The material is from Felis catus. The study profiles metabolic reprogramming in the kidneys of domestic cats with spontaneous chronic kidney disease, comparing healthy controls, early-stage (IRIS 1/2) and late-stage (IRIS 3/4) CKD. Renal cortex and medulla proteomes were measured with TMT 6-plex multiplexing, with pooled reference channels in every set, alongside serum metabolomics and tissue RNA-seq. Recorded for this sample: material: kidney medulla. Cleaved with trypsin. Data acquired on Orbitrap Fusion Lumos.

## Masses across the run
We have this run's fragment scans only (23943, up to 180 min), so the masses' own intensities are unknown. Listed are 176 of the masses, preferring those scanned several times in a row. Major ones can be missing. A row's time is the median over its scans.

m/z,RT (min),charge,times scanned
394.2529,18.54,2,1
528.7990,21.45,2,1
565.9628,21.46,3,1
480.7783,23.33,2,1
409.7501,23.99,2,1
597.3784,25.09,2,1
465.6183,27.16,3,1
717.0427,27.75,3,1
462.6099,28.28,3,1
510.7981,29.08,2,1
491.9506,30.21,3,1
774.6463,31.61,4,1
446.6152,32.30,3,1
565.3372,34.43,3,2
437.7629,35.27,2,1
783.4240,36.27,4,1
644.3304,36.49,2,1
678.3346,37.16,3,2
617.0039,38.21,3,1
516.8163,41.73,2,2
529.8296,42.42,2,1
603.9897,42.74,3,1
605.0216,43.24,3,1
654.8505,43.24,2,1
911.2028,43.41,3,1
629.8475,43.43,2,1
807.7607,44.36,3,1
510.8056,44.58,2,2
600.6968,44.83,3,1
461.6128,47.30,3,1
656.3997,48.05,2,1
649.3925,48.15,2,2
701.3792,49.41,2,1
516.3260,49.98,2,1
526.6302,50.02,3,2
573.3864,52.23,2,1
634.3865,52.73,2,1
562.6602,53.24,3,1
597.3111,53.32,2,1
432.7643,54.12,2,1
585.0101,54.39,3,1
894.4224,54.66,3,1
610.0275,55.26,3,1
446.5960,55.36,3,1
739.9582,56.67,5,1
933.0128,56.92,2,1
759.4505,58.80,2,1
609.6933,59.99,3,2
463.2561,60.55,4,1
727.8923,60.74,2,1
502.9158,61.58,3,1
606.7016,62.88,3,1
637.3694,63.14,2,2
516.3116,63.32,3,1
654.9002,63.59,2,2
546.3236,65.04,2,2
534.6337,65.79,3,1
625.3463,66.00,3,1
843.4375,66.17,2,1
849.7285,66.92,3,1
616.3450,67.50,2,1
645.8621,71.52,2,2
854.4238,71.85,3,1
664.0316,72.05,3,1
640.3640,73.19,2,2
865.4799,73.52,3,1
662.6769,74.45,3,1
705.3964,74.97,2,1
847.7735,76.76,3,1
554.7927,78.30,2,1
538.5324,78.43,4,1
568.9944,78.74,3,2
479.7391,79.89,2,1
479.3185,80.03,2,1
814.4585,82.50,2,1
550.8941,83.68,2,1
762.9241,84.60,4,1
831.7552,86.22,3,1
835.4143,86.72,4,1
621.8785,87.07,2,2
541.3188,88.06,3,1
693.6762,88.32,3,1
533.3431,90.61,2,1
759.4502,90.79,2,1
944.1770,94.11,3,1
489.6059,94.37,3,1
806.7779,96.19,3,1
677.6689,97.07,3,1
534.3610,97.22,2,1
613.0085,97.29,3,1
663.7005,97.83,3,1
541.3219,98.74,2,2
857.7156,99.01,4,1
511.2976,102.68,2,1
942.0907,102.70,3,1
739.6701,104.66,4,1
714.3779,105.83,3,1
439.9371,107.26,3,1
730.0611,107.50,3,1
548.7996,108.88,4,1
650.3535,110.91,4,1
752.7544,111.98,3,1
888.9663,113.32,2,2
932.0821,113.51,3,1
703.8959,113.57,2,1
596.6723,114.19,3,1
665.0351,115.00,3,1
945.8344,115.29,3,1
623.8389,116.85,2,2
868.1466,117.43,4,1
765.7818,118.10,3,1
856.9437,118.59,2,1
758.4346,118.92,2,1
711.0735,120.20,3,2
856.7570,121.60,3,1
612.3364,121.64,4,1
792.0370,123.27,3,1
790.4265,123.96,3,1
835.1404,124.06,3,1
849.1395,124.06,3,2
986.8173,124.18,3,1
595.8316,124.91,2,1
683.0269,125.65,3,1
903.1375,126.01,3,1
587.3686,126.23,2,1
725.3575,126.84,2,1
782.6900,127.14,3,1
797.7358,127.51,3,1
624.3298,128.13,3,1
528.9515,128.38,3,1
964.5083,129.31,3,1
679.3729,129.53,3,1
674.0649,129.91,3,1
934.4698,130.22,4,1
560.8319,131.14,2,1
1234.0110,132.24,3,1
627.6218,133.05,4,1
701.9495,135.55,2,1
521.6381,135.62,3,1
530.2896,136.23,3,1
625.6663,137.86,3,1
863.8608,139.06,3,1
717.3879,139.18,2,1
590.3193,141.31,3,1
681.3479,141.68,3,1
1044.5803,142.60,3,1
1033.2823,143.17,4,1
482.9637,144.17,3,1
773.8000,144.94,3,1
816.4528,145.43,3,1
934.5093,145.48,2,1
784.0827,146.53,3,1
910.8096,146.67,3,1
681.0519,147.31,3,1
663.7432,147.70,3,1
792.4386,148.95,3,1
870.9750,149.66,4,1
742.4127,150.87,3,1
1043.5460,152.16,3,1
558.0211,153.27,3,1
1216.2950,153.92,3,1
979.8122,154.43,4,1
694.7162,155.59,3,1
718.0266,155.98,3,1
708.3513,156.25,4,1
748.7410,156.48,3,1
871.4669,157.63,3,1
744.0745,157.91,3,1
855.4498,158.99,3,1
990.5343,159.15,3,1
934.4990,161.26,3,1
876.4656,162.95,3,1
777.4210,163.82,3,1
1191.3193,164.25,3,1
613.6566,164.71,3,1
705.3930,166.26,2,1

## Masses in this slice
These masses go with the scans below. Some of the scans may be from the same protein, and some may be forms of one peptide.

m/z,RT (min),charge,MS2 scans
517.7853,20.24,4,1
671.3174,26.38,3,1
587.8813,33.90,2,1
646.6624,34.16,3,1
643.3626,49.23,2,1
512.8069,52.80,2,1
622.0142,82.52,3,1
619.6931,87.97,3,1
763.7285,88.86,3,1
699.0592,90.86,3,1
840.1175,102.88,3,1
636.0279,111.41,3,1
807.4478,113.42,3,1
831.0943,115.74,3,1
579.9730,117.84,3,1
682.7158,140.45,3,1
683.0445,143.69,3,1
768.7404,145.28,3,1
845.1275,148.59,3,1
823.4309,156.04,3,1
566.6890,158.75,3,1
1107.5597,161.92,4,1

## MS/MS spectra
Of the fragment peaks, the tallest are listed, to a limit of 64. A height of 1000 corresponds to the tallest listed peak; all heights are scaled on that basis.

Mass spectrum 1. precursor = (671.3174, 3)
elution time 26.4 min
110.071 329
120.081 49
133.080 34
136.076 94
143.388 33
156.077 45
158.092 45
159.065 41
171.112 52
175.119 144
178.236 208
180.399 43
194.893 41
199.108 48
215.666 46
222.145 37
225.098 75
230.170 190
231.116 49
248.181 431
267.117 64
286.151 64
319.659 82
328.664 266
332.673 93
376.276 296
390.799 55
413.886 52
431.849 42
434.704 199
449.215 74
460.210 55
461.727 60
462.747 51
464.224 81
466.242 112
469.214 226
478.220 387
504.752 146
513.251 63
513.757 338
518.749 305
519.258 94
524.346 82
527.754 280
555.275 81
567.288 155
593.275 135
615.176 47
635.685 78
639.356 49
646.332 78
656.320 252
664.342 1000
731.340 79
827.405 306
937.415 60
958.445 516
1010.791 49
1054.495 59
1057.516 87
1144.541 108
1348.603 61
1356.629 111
Sequences that fit:
* (tmt)-HSSDPDSVMYPTYGAR	0.99
Annotation: 664.342 y6 | 958.445 y8 | 478.220 b7++ | 110.071 imm(H) | 827.405 y7 | 518.749 b8-H2O++ | 527.754 b8++ | 328.664 b4++ | 656.320 b4 | 469.214 b7-H2O++ | 434.704 b6++ | 230.170 cleaved tag | 567.288 y5 | 175.119 y1 | 593.275 b9++ | 466.242 y4 | 1356.629 y12 | 1144.541 y10 | 136.076 imm(Y) | 332.673 y6++ | 1057.516 y9 | 319.659 b4-H2O++ | 646.332 y6-H2O | 449.215 y4-NH3 | 286.151 y3-NH3 | 1348.603 b10 | 937.415 b7-H2O | 1054.495 b8 | 171.112 internal PT-CO | 231.116 internal VM | 199.108 internal PT | 158.092 y1-NH3

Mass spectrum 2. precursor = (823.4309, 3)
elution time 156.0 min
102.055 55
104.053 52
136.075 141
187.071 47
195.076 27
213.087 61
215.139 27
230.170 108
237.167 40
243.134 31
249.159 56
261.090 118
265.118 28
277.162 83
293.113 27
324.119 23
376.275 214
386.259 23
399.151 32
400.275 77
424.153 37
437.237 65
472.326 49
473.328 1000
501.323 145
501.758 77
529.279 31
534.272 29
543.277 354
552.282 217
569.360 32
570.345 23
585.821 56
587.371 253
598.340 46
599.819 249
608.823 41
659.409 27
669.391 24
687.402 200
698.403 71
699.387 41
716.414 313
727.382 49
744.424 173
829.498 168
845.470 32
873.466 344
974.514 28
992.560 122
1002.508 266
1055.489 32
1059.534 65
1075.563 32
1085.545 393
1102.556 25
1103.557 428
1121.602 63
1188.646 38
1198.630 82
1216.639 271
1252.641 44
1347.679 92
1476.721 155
Sequences that fit:
* (tmt)-GITWGEETLMEYLENPK(tmt)	0.99
Annotation: 473.328 y2 | 1103.557 b8 | 1085.545 b8-H2O | 873.466 b6 | 716.414 y4 | 1216.639 b9 | 1002.508 b7 | 587.371 y3 | 376.275 y1 | 687.402 b4 | 744.424 b5 | 829.498 y5 | 1476.721 b11 | 501.323 b3 | 136.075 imm(Y) | 992.560 y6 | 261.090 internal ME | 230.170 cleaved tag | 1347.679 b10 | 1198.630 b9-H2O | 400.275 b2 | 698.403 y4-H2O | 1121.602 y7 | 102.055 imm(E) | 104.053 imm(M) | 187.071 internal GE | 1252.641 y8 | 699.387 y4-NH3 | 237.167 y2++ | 1188.646 a9 | 424.153 internal MEY | 1075.563 a8 | 569.360 y3-H2O | 845.470 a6 | 243.134 internal LE | 974.514 a7 | 265.118 internal EY-CO | 293.113 internal EY | 659.409 a4 | 215.139 internal IT | 669.391 b4-H2O | 570.345 y3-NH3

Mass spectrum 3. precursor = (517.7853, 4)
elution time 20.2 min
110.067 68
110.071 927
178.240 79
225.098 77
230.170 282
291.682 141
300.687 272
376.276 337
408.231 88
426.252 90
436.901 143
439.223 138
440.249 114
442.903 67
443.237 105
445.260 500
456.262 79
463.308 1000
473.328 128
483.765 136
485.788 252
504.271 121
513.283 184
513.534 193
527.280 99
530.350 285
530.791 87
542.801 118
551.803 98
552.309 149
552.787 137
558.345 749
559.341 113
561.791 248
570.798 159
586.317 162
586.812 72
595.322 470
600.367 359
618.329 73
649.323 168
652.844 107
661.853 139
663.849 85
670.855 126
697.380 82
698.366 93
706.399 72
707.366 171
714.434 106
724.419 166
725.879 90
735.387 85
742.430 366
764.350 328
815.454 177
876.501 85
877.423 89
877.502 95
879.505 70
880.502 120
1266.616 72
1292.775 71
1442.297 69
Sequences that fit:
* (tmt)-SAGLPSHSSSISQHSK(tmt)	0.99
Annotation: 463.308 y2 | 110.071 imm(H) | 558.345 b4 | 445.260 b3 | 595.322 y9++ | 742.430 b6 | 600.367 y3 | 376.276 y1 | 530.350 a4 | 230.170 cleaved tag | 300.687 y3++ | 561.791 b10-H2O++ | 513.534 parent-NH3++++ | 513.283 parent-H2O++++ | 815.454 y5 | 707.366 y11++ | 724.419 b6-H2O | 586.317 y9-H2O++ | 570.798 b10++ | 291.682 y3-H2O++ | 661.853 b12-H2O++ | 483.765 b8++ | 670.855 b12++ | 504.271 y12+++ | 542.801 y8-H2O++ | 440.249 b7++ | 714.434 a6 | 443.237 y10+++ isotope | 527.280 b9++ | 551.803 y8++ | 698.366 y11-H2O++ | 725.879 b13-H2O++ | 408.231 y5++ | 663.849 y10++ | 456.262 y6-NH3++ | 225.098 internal SH | 618.329 b11-H2O++ | 586.812 y9-NH3++ | 442.903 y10+++

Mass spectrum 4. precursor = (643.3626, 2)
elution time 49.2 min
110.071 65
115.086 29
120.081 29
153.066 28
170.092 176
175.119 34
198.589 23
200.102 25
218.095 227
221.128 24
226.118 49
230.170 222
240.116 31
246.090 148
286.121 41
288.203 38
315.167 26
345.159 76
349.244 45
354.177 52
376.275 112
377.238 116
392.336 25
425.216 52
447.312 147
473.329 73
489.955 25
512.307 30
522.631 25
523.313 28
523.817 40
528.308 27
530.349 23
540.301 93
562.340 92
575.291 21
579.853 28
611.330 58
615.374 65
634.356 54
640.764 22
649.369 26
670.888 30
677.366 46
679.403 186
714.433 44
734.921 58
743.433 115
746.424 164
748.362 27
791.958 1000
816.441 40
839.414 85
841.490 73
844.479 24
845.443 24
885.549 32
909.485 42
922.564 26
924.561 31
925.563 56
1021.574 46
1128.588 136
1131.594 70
Sequences that fit:
* (tmt)-FYPSDAK(tmt)	0.99
Annotation: 230.170 cleaved tag | 746.424 y5 | 447.312 y2 | 377.238 b1 | 376.275 y1 | 540.301 b2 | 562.340 y3 | 839.414 b5 | 634.356 parent-H2O++ | 349.244 a1 | 909.485 y6 | 512.307 a2 | 120.081 imm(F) | 649.369 y4

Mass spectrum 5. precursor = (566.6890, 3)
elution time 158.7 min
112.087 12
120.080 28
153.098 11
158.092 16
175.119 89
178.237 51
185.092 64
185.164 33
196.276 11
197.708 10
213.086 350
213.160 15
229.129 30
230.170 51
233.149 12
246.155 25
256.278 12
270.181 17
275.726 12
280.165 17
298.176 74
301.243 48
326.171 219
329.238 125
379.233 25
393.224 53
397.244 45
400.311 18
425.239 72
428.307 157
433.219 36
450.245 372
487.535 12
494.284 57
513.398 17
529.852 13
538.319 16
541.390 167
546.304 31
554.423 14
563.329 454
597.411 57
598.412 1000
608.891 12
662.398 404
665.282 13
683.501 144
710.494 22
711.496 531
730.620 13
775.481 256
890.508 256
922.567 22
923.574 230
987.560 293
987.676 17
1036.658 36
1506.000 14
Sequences that fit:
* (tmt)-VVLGIPDIVIGFAR	0.99
Annotation: 598.412 b4 | 711.496 b5 | 563.329 y5 | 662.398 y6 | 450.245 y4 | 213.086 internal PD | 987.560 y9 | 775.481 y7 | 890.508 y8 | 923.574 b7 | 326.171 internal IPD | 541.390 b3 | 428.307 b2 | 683.501 a5 | 329.238 b1 | 175.119 y1 | 425.239 internal PDIV | 185.092 internal PD-CO | 494.284 y9++ | 393.224 y3 | 230.170 cleaved tag | 301.243 a1 | 433.219 y4-NH3 | 1036.658 b8 | 185.164 internal VL-CO | 546.304 y5-NH3 | 229.129 y2-NH3 | 120.080 imm(F) | 246.155 y2 | 400.311 a2 | 513.398 a3 | 270.181 internal VLG | 158.092 y1-NH3 | 538.319 internal PDIVI | 213.160 internal VL | 112.087 imm(R-NH3)

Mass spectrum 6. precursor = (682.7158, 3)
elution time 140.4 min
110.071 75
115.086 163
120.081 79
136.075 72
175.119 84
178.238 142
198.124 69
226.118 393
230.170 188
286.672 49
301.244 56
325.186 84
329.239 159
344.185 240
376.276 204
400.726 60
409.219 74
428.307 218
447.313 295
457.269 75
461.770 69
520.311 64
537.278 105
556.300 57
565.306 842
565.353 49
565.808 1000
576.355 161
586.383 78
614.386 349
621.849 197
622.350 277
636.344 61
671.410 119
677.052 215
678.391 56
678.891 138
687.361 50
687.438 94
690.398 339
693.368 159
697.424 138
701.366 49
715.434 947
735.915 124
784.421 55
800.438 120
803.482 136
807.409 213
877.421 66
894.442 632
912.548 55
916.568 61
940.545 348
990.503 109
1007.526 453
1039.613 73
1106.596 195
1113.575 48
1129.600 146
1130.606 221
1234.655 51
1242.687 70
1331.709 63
Sequences that fit:
* (tmt)-VVWTPQVLSNGVQFSR	0.99
Annotation: 715.434 b4 | 894.442 y8 | 1007.526 y9 | 226.118 internal PQ | 614.386 b3 | 940.545 b6 | 428.307 b2 | 807.409 y7 | 1106.596 y10 | 230.170 cleaved tag | 329.239 b1 | 693.368 y6 | 697.424 b4-H2O | 990.503 y9-NH3 | 537.278 y4 | 687.438 a4 | 325.186 internal PQV | 175.119 y1 | 120.081 imm(F) | 409.219 y3 | 1039.613 b7 | 198.124 internal PQ-CO | 877.421 y8-NH3 | 1331.709 y12 | 636.344 y5 | 301.244 a1 | 912.548 a6 | 1234.655 y11

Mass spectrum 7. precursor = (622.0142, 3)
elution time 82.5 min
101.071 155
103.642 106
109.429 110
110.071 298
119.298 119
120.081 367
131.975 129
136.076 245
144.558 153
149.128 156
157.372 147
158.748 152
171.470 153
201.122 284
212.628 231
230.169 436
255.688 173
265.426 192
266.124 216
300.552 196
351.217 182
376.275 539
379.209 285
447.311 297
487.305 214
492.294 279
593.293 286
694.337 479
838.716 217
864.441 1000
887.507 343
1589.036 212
Sequences that fit:
* AGHIIPLQGLGLTTTESR	0.90
Annotation: 864.441 y8 | 694.337 y6 | 887.507 b9 | 110.071 imm(H) | 593.293 y5 | 379.209 b4 | 492.294 b5 | 266.124 b3 | 351.217 a4 | 101.071 a2

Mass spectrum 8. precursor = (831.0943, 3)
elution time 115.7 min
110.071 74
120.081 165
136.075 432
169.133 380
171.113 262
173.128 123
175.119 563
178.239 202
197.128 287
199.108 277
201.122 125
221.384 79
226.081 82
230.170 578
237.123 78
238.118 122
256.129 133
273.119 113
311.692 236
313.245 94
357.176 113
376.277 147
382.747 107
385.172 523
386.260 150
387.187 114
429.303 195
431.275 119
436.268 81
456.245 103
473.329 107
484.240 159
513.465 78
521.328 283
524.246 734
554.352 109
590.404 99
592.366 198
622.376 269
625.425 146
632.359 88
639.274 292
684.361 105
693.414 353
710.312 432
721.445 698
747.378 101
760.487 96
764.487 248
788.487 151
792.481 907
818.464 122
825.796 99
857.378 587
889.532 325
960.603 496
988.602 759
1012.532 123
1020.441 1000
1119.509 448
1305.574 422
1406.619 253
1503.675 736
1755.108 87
Sequences that fit:
* VTYK(tmt)APVPTGEVYFADSFDR	0.99
Annotation: 1020.441 y8 | 792.481 b5 | 988.602 b7 | 1503.675 y13 | 524.246 y4 | 721.445 b4 | 857.378 y7 | 230.170 cleaved tag | 175.119 y1 | 385.172 internal PTGE | 960.603 a7 | 1119.509 y9 | 710.312 y6 | 136.075 imm(Y) | 1305.574 y11 | 169.133 internal PV-CO | 693.414 internal TYK(tmt)A | 889.532 b6 | 639.274 y5 | 197.128 internal PV | 521.328 internal YK(tmt) | 199.108 internal PT | 622.376 internal TYK(tmt) | 171.113 internal PT-CO | 1406.619 y12 | 764.487 a5 | 592.366 internal YK(tmt)A | 429.303 internal K(tmt)A | 120.081 imm(F) | 484.240 internal PTGEV | 625.425 internal K(tmt)APV | 256.129 internal PTG | 201.122 b2 | 173.128 a2 | 238.118 internal PTG-H2O | 387.187 internal TGEV | 273.119 y2-NH3 | 436.268 b6-H2O++

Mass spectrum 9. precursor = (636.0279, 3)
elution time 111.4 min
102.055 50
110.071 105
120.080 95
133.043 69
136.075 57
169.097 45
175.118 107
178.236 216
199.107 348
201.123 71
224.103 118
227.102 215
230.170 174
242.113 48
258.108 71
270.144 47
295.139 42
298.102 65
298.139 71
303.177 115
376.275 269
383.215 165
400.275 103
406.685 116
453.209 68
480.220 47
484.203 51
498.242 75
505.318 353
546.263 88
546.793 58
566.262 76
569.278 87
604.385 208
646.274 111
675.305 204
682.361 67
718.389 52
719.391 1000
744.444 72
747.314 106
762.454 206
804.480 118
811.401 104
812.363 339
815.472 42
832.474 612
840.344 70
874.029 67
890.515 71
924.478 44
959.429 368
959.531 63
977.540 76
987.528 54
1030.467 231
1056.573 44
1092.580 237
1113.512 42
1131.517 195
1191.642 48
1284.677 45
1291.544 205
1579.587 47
Sequences that fit:
* (tmt)-AVFGDLPSGAGTVEK(tmt)	0.99
Annotation: 719.391 b5 | 832.474 b6 | 505.318 y2 | 376.275 y1 | 604.385 y3 | 762.454 y5 | 230.170 cleaved tag | 224.103 internal PSG-H2O | 804.480 a6 | 400.275 b2 | 120.080 imm(F) | 977.540 y8 | 744.444 y5-H2O | 890.515 y7 | 959.531 y8-H2O | 102.055 imm(E) | 242.113 internal PSG | 1284.677 b12-H2O

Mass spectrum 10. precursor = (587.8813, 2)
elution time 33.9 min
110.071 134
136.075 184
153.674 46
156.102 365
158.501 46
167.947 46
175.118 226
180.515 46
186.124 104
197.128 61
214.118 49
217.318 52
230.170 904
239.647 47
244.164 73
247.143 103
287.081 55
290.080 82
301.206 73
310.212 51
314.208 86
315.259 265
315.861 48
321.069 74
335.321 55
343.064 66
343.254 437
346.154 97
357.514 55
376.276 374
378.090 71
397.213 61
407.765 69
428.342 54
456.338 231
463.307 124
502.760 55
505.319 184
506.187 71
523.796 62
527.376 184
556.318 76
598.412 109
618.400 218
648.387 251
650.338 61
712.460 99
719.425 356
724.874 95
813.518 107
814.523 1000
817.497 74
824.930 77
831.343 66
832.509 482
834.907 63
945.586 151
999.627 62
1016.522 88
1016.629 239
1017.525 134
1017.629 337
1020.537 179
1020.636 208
Sequences that fit:
* (tmt)-IIAANSK(tmt)	0.99
Annotation: 230.170 cleaved tag | 832.509 y6 | 343.254 b1 | 376.276 y1 | 719.425 y5 | 315.259 a1 | 648.387 y4 | 456.338 b2 | 527.376 b3 | 463.307 y2 | 598.412 b4 | 712.460 b5 | 428.342 a2

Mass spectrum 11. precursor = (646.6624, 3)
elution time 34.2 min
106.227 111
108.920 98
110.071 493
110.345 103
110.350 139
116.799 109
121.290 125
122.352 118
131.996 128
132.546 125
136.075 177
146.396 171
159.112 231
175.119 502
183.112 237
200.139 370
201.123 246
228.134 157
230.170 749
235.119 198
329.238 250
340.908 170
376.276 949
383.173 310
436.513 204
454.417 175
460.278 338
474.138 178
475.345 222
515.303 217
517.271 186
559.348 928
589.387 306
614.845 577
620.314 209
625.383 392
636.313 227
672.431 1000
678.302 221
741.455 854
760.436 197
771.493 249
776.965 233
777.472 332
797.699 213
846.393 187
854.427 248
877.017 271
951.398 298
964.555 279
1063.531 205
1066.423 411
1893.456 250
Sequences that fit:
* (tmt)-VMVIVTDGESHDNHR	0.99
Annotation: 672.431 b4 | 559.348 b3 | 230.170 cleaved tag | 175.119 y1 | 110.071 imm(H) | 1066.423 y9 | 460.278 b2 | 383.173 y6++ | 951.398 y8 | 329.238 b1 | 771.493 b5 | 678.302 y5

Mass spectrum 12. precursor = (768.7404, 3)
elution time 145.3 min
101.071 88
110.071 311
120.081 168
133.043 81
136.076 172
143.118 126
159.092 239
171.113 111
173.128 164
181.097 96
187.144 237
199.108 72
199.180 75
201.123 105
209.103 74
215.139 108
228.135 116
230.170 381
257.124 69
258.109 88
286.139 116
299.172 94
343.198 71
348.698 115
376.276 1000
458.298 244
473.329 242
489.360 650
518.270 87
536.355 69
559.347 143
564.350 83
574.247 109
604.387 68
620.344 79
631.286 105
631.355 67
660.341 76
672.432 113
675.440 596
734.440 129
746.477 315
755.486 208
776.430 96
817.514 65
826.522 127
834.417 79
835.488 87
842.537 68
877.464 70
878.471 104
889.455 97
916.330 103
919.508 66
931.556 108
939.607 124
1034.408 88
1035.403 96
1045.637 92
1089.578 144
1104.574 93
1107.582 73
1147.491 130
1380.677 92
Sequences that fit:
* TIQQC(cam)C(cam)ENILLNAAWLK(tmt)	0.99
Annotation: 376.276 y1 | 489.360 y2 | 675.440 y3 | 230.170 cleaved tag | 746.477 y4 | 159.092 imm(W) | 187.144 a2 | 1147.491 b9 | 215.139 b2 | 931.556 y6 | 631.286 b5 | 1035.403 b8 isotope | 299.172 internal LNA | 101.071 imm(Q) | 1034.408 b8 | 133.043 imm(C(cam)) | 343.198 b3 | 257.124 internal NAA | 817.514 y5

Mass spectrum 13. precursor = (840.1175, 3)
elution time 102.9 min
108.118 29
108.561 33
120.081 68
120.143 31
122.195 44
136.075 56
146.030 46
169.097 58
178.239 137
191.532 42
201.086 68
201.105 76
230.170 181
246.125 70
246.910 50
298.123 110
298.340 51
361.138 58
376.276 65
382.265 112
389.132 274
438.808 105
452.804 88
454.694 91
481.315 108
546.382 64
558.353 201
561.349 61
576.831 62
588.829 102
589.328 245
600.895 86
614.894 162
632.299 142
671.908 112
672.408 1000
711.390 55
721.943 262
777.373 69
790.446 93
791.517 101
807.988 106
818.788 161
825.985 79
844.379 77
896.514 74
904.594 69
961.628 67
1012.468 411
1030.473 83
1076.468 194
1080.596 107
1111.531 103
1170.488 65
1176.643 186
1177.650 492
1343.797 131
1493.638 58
Sequences that fit:
* (tmt)-K(tmt)GFIGPGIDVPAPDM(ox)STGER	0.90
Annotation: 672.408 b9++ | 1012.468 y10-CH4SO | 721.943 b10++ | 558.353 b7++ | 1076.468 y10 | 230.170 cleaved tag | 614.894 b8++ | 818.788 parent-CH4SO+++ | 632.299 y6-CH4SO | 1343.797 b9 | 481.315 b5++ | 1111.531 y11-CH4SO | 791.517 b3 | 454.694 y8++ | 452.804 b4++ | 844.379 y8-CH4SO | 904.594 b4 | 120.081 imm(F) | 961.628 b5

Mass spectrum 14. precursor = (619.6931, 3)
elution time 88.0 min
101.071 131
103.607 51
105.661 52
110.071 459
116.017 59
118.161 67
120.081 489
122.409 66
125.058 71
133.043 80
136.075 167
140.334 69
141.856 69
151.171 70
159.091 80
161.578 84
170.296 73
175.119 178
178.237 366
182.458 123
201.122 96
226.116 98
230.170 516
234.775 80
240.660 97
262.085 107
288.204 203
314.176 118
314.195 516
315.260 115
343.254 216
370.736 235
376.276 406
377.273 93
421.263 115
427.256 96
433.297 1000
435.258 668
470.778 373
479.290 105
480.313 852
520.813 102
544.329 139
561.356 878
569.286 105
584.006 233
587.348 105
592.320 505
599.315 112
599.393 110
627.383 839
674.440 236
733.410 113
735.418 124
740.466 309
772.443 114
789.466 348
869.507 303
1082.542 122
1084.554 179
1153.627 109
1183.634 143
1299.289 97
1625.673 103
Sequences that fit:
* (tmt)-IHFIEAQDLQGK(tmt)	0.99
Annotation: 433.297 y2 | 561.356 y3 | 480.313 b2 | 627.383 b3 | 435.258 b5++ | 314.195 b3++ | 230.170 cleaved tag | 592.320 b8++ | 120.081 imm(F) | 110.071 imm(H) | 376.276 y1 | 470.778 b6++ | 789.466 y5 | 740.466 b4 | 869.507 b5 | 674.440 y4 | 370.736 b4++ | 343.254 b1 | 1183.634 b8 | 544.329 y3-NH3 | 101.071 imm(Q) | 315.260 a1 | 772.443 y5-NH3 | 599.393 a3 | 240.660 b2++

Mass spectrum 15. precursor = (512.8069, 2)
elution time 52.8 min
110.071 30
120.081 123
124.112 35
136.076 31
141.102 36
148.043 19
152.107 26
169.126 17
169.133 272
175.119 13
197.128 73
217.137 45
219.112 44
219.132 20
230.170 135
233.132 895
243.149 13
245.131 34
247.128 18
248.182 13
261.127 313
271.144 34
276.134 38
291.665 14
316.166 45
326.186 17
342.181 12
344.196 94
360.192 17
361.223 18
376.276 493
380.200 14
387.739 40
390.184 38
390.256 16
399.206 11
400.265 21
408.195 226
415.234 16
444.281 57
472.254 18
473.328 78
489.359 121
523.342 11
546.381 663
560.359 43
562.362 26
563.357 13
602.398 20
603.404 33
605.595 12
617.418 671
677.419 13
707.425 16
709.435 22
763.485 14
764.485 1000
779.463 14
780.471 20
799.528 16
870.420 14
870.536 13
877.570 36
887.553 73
Sequences that fit:
* M(ox)IFAGIK(tmt)	0.99
Annotation: 764.485 y5 | 233.132 a2 | 617.418 y4 | 546.381 y3 | 376.276 y1 | 261.127 b2 | 408.195 b3 | 230.170 cleaved tag | 120.081 imm(F) | 489.359 y2 | 344.196 b3-CH4SO | 197.128 b2-CH4SO | 219.112 internal FA | 390.184 b3-H2O | 276.134 internal FAG | 877.570 y6 | 472.254 b5-CH4SO | 415.234 b4-CH4SO | 380.200 a3

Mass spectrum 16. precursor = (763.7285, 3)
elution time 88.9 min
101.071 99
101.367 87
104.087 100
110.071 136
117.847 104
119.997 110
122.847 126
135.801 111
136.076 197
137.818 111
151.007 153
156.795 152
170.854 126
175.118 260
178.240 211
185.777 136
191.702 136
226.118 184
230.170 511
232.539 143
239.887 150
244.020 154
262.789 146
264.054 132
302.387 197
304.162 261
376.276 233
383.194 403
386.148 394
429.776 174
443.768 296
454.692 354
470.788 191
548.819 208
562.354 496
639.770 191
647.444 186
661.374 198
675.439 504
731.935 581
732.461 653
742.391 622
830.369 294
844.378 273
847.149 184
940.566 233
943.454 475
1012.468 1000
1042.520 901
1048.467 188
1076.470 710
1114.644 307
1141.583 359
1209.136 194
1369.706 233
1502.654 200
Relative to scan 13, the neutral mass is about 229.17 Da lighter. The peaks in common include scan 13's y8++ and y10. Shifted by that mass, divided by the ion's charge: that scan's b3 to 562.354, b4 to 675.439, b5 to 732.461, b7++ to 443.768, b9 to 1114.644.
Sequences that fit:
* K(tmt)GFIGPGIDVPAPDM(ox)STGER	0.85
* anything else	0.15
Annotation: 1012.468 y10-CH4SO | 1076.470 y10 | 732.461 b5 | 230.170 cleaved tag | 675.439 b4 | 562.354 b3 | 383.194 internal PGID | 454.692 y8++ | 1114.644 b9 | 443.768 b7++ | 844.378 y8-CH4SO | 304.162 y2 | 175.118 y1 | 548.819 b9-H2O++ | 647.444 a4

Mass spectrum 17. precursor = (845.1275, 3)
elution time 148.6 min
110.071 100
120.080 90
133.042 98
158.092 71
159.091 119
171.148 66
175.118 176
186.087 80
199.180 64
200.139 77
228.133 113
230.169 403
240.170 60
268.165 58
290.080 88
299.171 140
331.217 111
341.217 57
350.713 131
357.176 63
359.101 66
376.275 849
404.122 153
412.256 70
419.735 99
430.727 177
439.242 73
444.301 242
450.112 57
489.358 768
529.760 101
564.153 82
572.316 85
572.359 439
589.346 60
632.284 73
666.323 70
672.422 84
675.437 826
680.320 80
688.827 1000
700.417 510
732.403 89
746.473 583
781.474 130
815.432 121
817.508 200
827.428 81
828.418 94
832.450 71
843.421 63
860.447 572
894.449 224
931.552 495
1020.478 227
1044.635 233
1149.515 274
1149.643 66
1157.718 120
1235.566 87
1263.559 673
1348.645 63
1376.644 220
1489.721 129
Relative to scan 12, the neutral mass is about 229.16 Da heavier. The peaks in common include scan 12's y1, y2, y3, y4, y5 and y6. Shifted by that mass: scan 12's b2 to 444.301, b3 to 572.359, b5 to 860.447, b8 to 1263.559, b9 to 1376.644.
Sequences that fit:
* (tmt)-TIQQC(cam)C(cam)ENILLNAAWLK(tmt)	0.99
Annotation: 376.275 y1 | 675.437 y3 | 489.358 y2 | 1263.559 b8 | 746.473 y4 | 860.447 b5 | 700.417 b4 | 931.552 y6 | 572.359 b3 | 230.169 cleaved tag | 1149.515 b7 | 444.301 b2 | 1044.635 y7 | 1020.478 b6 | 1376.644 b9 | 817.508 y5 | 404.122 internal C(cam)EN | 299.171 internal LNA | 1489.721 b10 | 1157.718 y8 | 159.091 imm(W) | 228.133 internal NI | 331.217 b1 | 133.042 imm(C(cam)) | 290.080 internal C(cam)E | 1235.566 a8 | 672.422 a4 | 564.153 internal C(cam)C(cam)EN | 186.087 internal NA | 200.139 internal NI-CO | 158.092 internal NA-CO | 832.450 a5 | 412.256 internal LLNA | 1348.645 a9 | 843.421 b5-NH3 | 357.176 internal ENI | 450.112 internal C(cam)C(cam)E | 341.217 internal NIL

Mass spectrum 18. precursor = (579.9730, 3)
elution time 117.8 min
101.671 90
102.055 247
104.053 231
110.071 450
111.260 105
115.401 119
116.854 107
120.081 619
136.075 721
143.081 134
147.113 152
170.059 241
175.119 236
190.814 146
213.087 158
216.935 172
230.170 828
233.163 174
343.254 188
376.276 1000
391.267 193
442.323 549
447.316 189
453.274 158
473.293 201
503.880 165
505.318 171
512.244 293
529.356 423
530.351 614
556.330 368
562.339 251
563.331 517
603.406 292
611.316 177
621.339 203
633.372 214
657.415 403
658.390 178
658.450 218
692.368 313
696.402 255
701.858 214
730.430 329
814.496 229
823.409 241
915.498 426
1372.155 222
Sequences that fit:
* (tmt)-LVSQEEMEFIQR	0.99
Annotation: 230.170 cleaved tag | 120.081 imm(F) | 442.323 b2 | 563.331 y4 | 915.498 b6 | 529.356 b3 | 657.415 b4 | 692.368 y5 | 102.055 imm(E) | 823.409 y6 | 175.119 y1 | 104.053 imm(M) | 343.254 b1

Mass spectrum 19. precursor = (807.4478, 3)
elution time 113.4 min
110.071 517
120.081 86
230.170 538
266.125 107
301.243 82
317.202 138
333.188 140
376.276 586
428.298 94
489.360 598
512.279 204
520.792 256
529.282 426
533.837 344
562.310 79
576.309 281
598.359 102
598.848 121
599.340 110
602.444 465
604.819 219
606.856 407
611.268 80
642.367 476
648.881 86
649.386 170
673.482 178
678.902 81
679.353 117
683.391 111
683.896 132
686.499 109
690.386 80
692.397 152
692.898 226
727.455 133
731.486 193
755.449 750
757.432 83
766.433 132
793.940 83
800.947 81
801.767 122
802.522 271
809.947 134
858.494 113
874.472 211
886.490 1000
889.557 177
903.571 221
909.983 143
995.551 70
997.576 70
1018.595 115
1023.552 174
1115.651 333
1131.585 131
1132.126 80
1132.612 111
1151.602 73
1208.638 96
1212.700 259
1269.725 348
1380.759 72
Sequences that fit:
* (tmt)-SPDLLMHQGPPDTAEIIK(tmt)	0.99
Annotation: 886.490 b6 | 755.449 b5 | 489.360 y2 | 376.276 y1 | 230.170 cleaved tag | 110.071 imm(H) | 642.367 b4 | 602.444 y3 | 529.282 b3 | 606.856 y9++ | 1269.725 y10 | 1115.651 y8 | 576.309 b8++ | 802.522 y5 | 1212.700 y9 | 903.571 y6 | 604.819 b9++ | 512.279 b7++ | 731.486 y4 | 1023.552 b7 | 317.202 b1 | 727.455 a5 | 801.767 parent-NH3+++ | 1018.595 y7 | 858.494 a6 | 266.125 internal HQ | 1208.638 b9 | 690.386 y11-H2O++ | 611.268 internal PPDTAE | 1151.602 b8 | 1380.759 y11-NH3 | 995.551 a7

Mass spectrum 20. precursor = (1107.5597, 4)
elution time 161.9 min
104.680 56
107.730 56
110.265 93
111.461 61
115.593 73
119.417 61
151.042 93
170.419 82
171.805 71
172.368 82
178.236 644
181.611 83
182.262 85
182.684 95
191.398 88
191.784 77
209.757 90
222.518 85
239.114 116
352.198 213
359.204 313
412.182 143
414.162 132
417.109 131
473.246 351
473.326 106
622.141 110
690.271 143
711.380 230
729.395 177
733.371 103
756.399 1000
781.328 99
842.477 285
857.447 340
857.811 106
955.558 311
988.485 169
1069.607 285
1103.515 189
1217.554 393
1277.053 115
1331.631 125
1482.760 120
Sequences that fit:
* THLYTLILNPDNSFEILVDQSVVNSGNLLNDMTPSVNPSR	0.90
Annotation: 756.399 y7 | 1217.554 y11 | 473.246 y4 | 857.447 y8 | 359.204 y3 | 955.558 b8 | 842.477 b7 | 1069.607 b9 | 711.380 b6-H2O | 352.198 b3 | 1103.515 y10 | 729.395 b6 | 988.485 y9 | 690.271 internal PDNSFE | 414.162 internal PDNS | 1482.760 b13 | 239.114 b2 | 733.371 b13-NH3++

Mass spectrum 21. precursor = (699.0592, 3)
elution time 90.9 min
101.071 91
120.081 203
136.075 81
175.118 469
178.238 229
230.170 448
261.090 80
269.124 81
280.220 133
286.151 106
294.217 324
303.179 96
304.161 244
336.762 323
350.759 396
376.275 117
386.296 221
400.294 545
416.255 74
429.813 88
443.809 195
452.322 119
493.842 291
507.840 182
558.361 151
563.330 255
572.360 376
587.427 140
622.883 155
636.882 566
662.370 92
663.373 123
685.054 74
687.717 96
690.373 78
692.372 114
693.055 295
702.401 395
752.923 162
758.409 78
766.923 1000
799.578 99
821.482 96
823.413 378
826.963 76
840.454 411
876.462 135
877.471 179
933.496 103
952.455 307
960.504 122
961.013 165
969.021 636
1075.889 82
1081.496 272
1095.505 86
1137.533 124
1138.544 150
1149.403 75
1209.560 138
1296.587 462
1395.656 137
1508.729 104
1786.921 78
Compared with scan 18, this peptide measures about 357.26 Da heavier. The peaks in common include scan 18's y1, y4, y5 and y6. Shifted by that mass: scan 18's b2 to 799.578 (b3 here).
Sequences that fit:
* (tmt)-K(tmt)LVSQEEMEFIQR	0.99
Annotation: 766.923 b9++ | 636.882 b7++ | 400.294 b3++ | 175.118 y1 | 1296.587 y10 | 230.170 cleaved tag | 840.454 b10++ | 350.759 b2++ | 702.401 b8++ | 823.413 y6 | 572.360 b6++ | 294.217 b1++ | 952.455 y7 | 693.055 parent-H2O+++ | 1081.496 y8 | 563.330 y4 | 120.081 imm(F) | 443.809 b4++ | 507.840 b5++ | 587.427 b1 | 1209.560 y9 | 1395.656 y11 | 692.372 y5 | 286.151 y2-NH3 | 1508.729 y12 | 799.578 b3 | 303.179 y2 | 101.071 imm(Q) | 261.090 internal EM | 758.409 b9-NH3++

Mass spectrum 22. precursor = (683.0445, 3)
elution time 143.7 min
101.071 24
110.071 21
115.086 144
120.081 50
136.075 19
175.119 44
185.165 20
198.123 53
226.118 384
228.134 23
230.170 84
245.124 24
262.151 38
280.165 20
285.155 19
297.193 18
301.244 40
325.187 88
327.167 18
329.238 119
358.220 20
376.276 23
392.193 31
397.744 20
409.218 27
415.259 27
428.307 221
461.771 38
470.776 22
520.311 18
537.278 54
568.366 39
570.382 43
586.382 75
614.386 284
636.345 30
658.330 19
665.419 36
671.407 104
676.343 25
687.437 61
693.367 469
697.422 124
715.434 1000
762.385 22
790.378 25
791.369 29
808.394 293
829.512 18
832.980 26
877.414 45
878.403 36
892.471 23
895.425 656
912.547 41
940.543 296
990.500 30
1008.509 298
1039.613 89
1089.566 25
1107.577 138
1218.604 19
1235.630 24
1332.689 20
Compared with scan 6, this peptide measures about 0.99 Da heavier. Shared peaks include that scan's b4, b6, b7, y1, y3, y4, y5 and y6. Moved by the same mass: scan 6's y7 to 808.394, y8 to 895.425, y9 to 1008.509, y10 to 1107.577, y11 to 1235.630.
Sequences that fit:
* (tmt)-VVWTPQVLSN(deam)GVQFSR	0.99
Annotation: 715.434 b4 | 895.425 y8 | 693.367 y6 | 226.118 internal PQ | 1008.509 y9 | 940.543 b6 | 808.394 y7 | 614.386 b3 | 428.307 b2 | 1107.577 y10 | 697.422 b4-H2O | 329.238 b1 | 1039.613 b7 | 325.187 internal PQV | 230.170 cleaved tag | 687.437 a4 | 537.278 y4 | 198.123 internal PQ-CO | 120.081 imm(F) | 877.414 y8-H2O | 175.119 y1 | 912.547 a6 | 301.244 a1 | 262.151 y2 | 878.403 y8-NH3 | 392.193 y3-NH3 | 990.500 y9-H2O | 636.345 y5 | 791.369 y7-NH3 | 409.218 y3 | 676.343 y6-NH3 | 790.378 y7-H2O | 1089.566 y10-H2O | 101.071 imm(Q) | 245.124 y2-NH3 | 1235.630 y11 | 228.134 internal QV | 1332.689 y12 | 1218.604 y11-NH3 | 285.155 internal GVQ | 658.330 y12-NH3++ | 327.167 internal TPQ

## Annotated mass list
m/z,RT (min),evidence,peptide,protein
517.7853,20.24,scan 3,(tmt)-SAGLPSHSSSISQHSK(tmt),KGD4
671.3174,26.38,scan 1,(tmt)-HSSDPDSVMYPTYGAR,MMP7
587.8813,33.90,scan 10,(tmt)-IIAANSK(tmt),IMPA1
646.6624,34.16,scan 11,(tmt)-VMVIVTDGESHDNHR,ITGA1
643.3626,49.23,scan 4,(tmt)-FYPSDAK(tmt),MMP7
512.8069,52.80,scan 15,M(ox)IFAGIK(tmt),CYCS
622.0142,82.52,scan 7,AGHIIPLQGLGLTTTESR,GAA
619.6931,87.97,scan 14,(tmt)-IHFIEAQDLQGK(tmt),ESYT2
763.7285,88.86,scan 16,K(tmt)GFIGPGIDVPAPDM(ox)STGER,GLUD1
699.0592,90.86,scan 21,(tmt)-K(tmt)LVSQEEMEFIQR,KGD4
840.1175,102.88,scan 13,(tmt)-K(tmt)GFIGPGIDVPAPDM(ox)STGER,GLUD1
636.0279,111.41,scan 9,(tmt)-AVFGDLPSGAGTVEK(tmt),GALM
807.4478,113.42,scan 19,(tmt)-SPDLLMHQGPPDTAEIIK(tmt),KGD4
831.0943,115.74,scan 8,VTYK(tmt)APVPTGEVYFADSFDR,CANX
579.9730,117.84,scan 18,(tmt)-LVSQEEMEFIQR,KGD4
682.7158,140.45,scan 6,(tmt)-VVWTPQVLSNGVQFSR,GALM
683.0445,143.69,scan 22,(tmt)-VVWTPQVLSN(deam)GVQFSR,GALM
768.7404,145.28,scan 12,TIQQC(cam)C(cam)ENILLNAAWLK(tmt),NPEPPS
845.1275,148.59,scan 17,(tmt)-TIQQC(cam)C(cam)ENILLNAAWLK(tmt),NPEPPS
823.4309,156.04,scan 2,(tmt)-GITWGEETLMEYLENPK(tmt),CYCS
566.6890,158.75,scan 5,(tmt)-VVLGIPDIVIGFAR,MMP7
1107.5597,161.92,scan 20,THLYTLILNPDNSFEILVDQSVVNSGNLLNDMTPSVNPSR,CANX

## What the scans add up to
- Scans 1, 4 and 5: 3 peptides of Matrilysin (MMP7, P55032). These scans cover residues 37-43, 142-155 and 219-234 of its 262 residues.
- Scans 2 and 15: 2 peptides of Cytochrome c domain-containing protein (CYCS, M3X7H4). These scans cover residues 57-73 and 81-87 of its 105 residues.
- Scans 3, 18, 19 and 21: 4 peptides of Alpha-ketoglutarate dehydrogenase subunit 4 (KGD4, A0ABI7XYJ1). These scans cover residues 55-70, 74-91 and 100-112 of its 116 residues.
- Scans 6, 9 and 22: 2 peptides of Aldose 1-epimerase (GALM, A0ABI7YSR3). These scans cover residues 7-21 and 116-131 of its 392 residues.
- Scans 8 and 20: 2 peptides of Calnexin (CANX, A0ABI7ZKC6). These scans cover residues 59-78 and 236-275 of its 553 residues.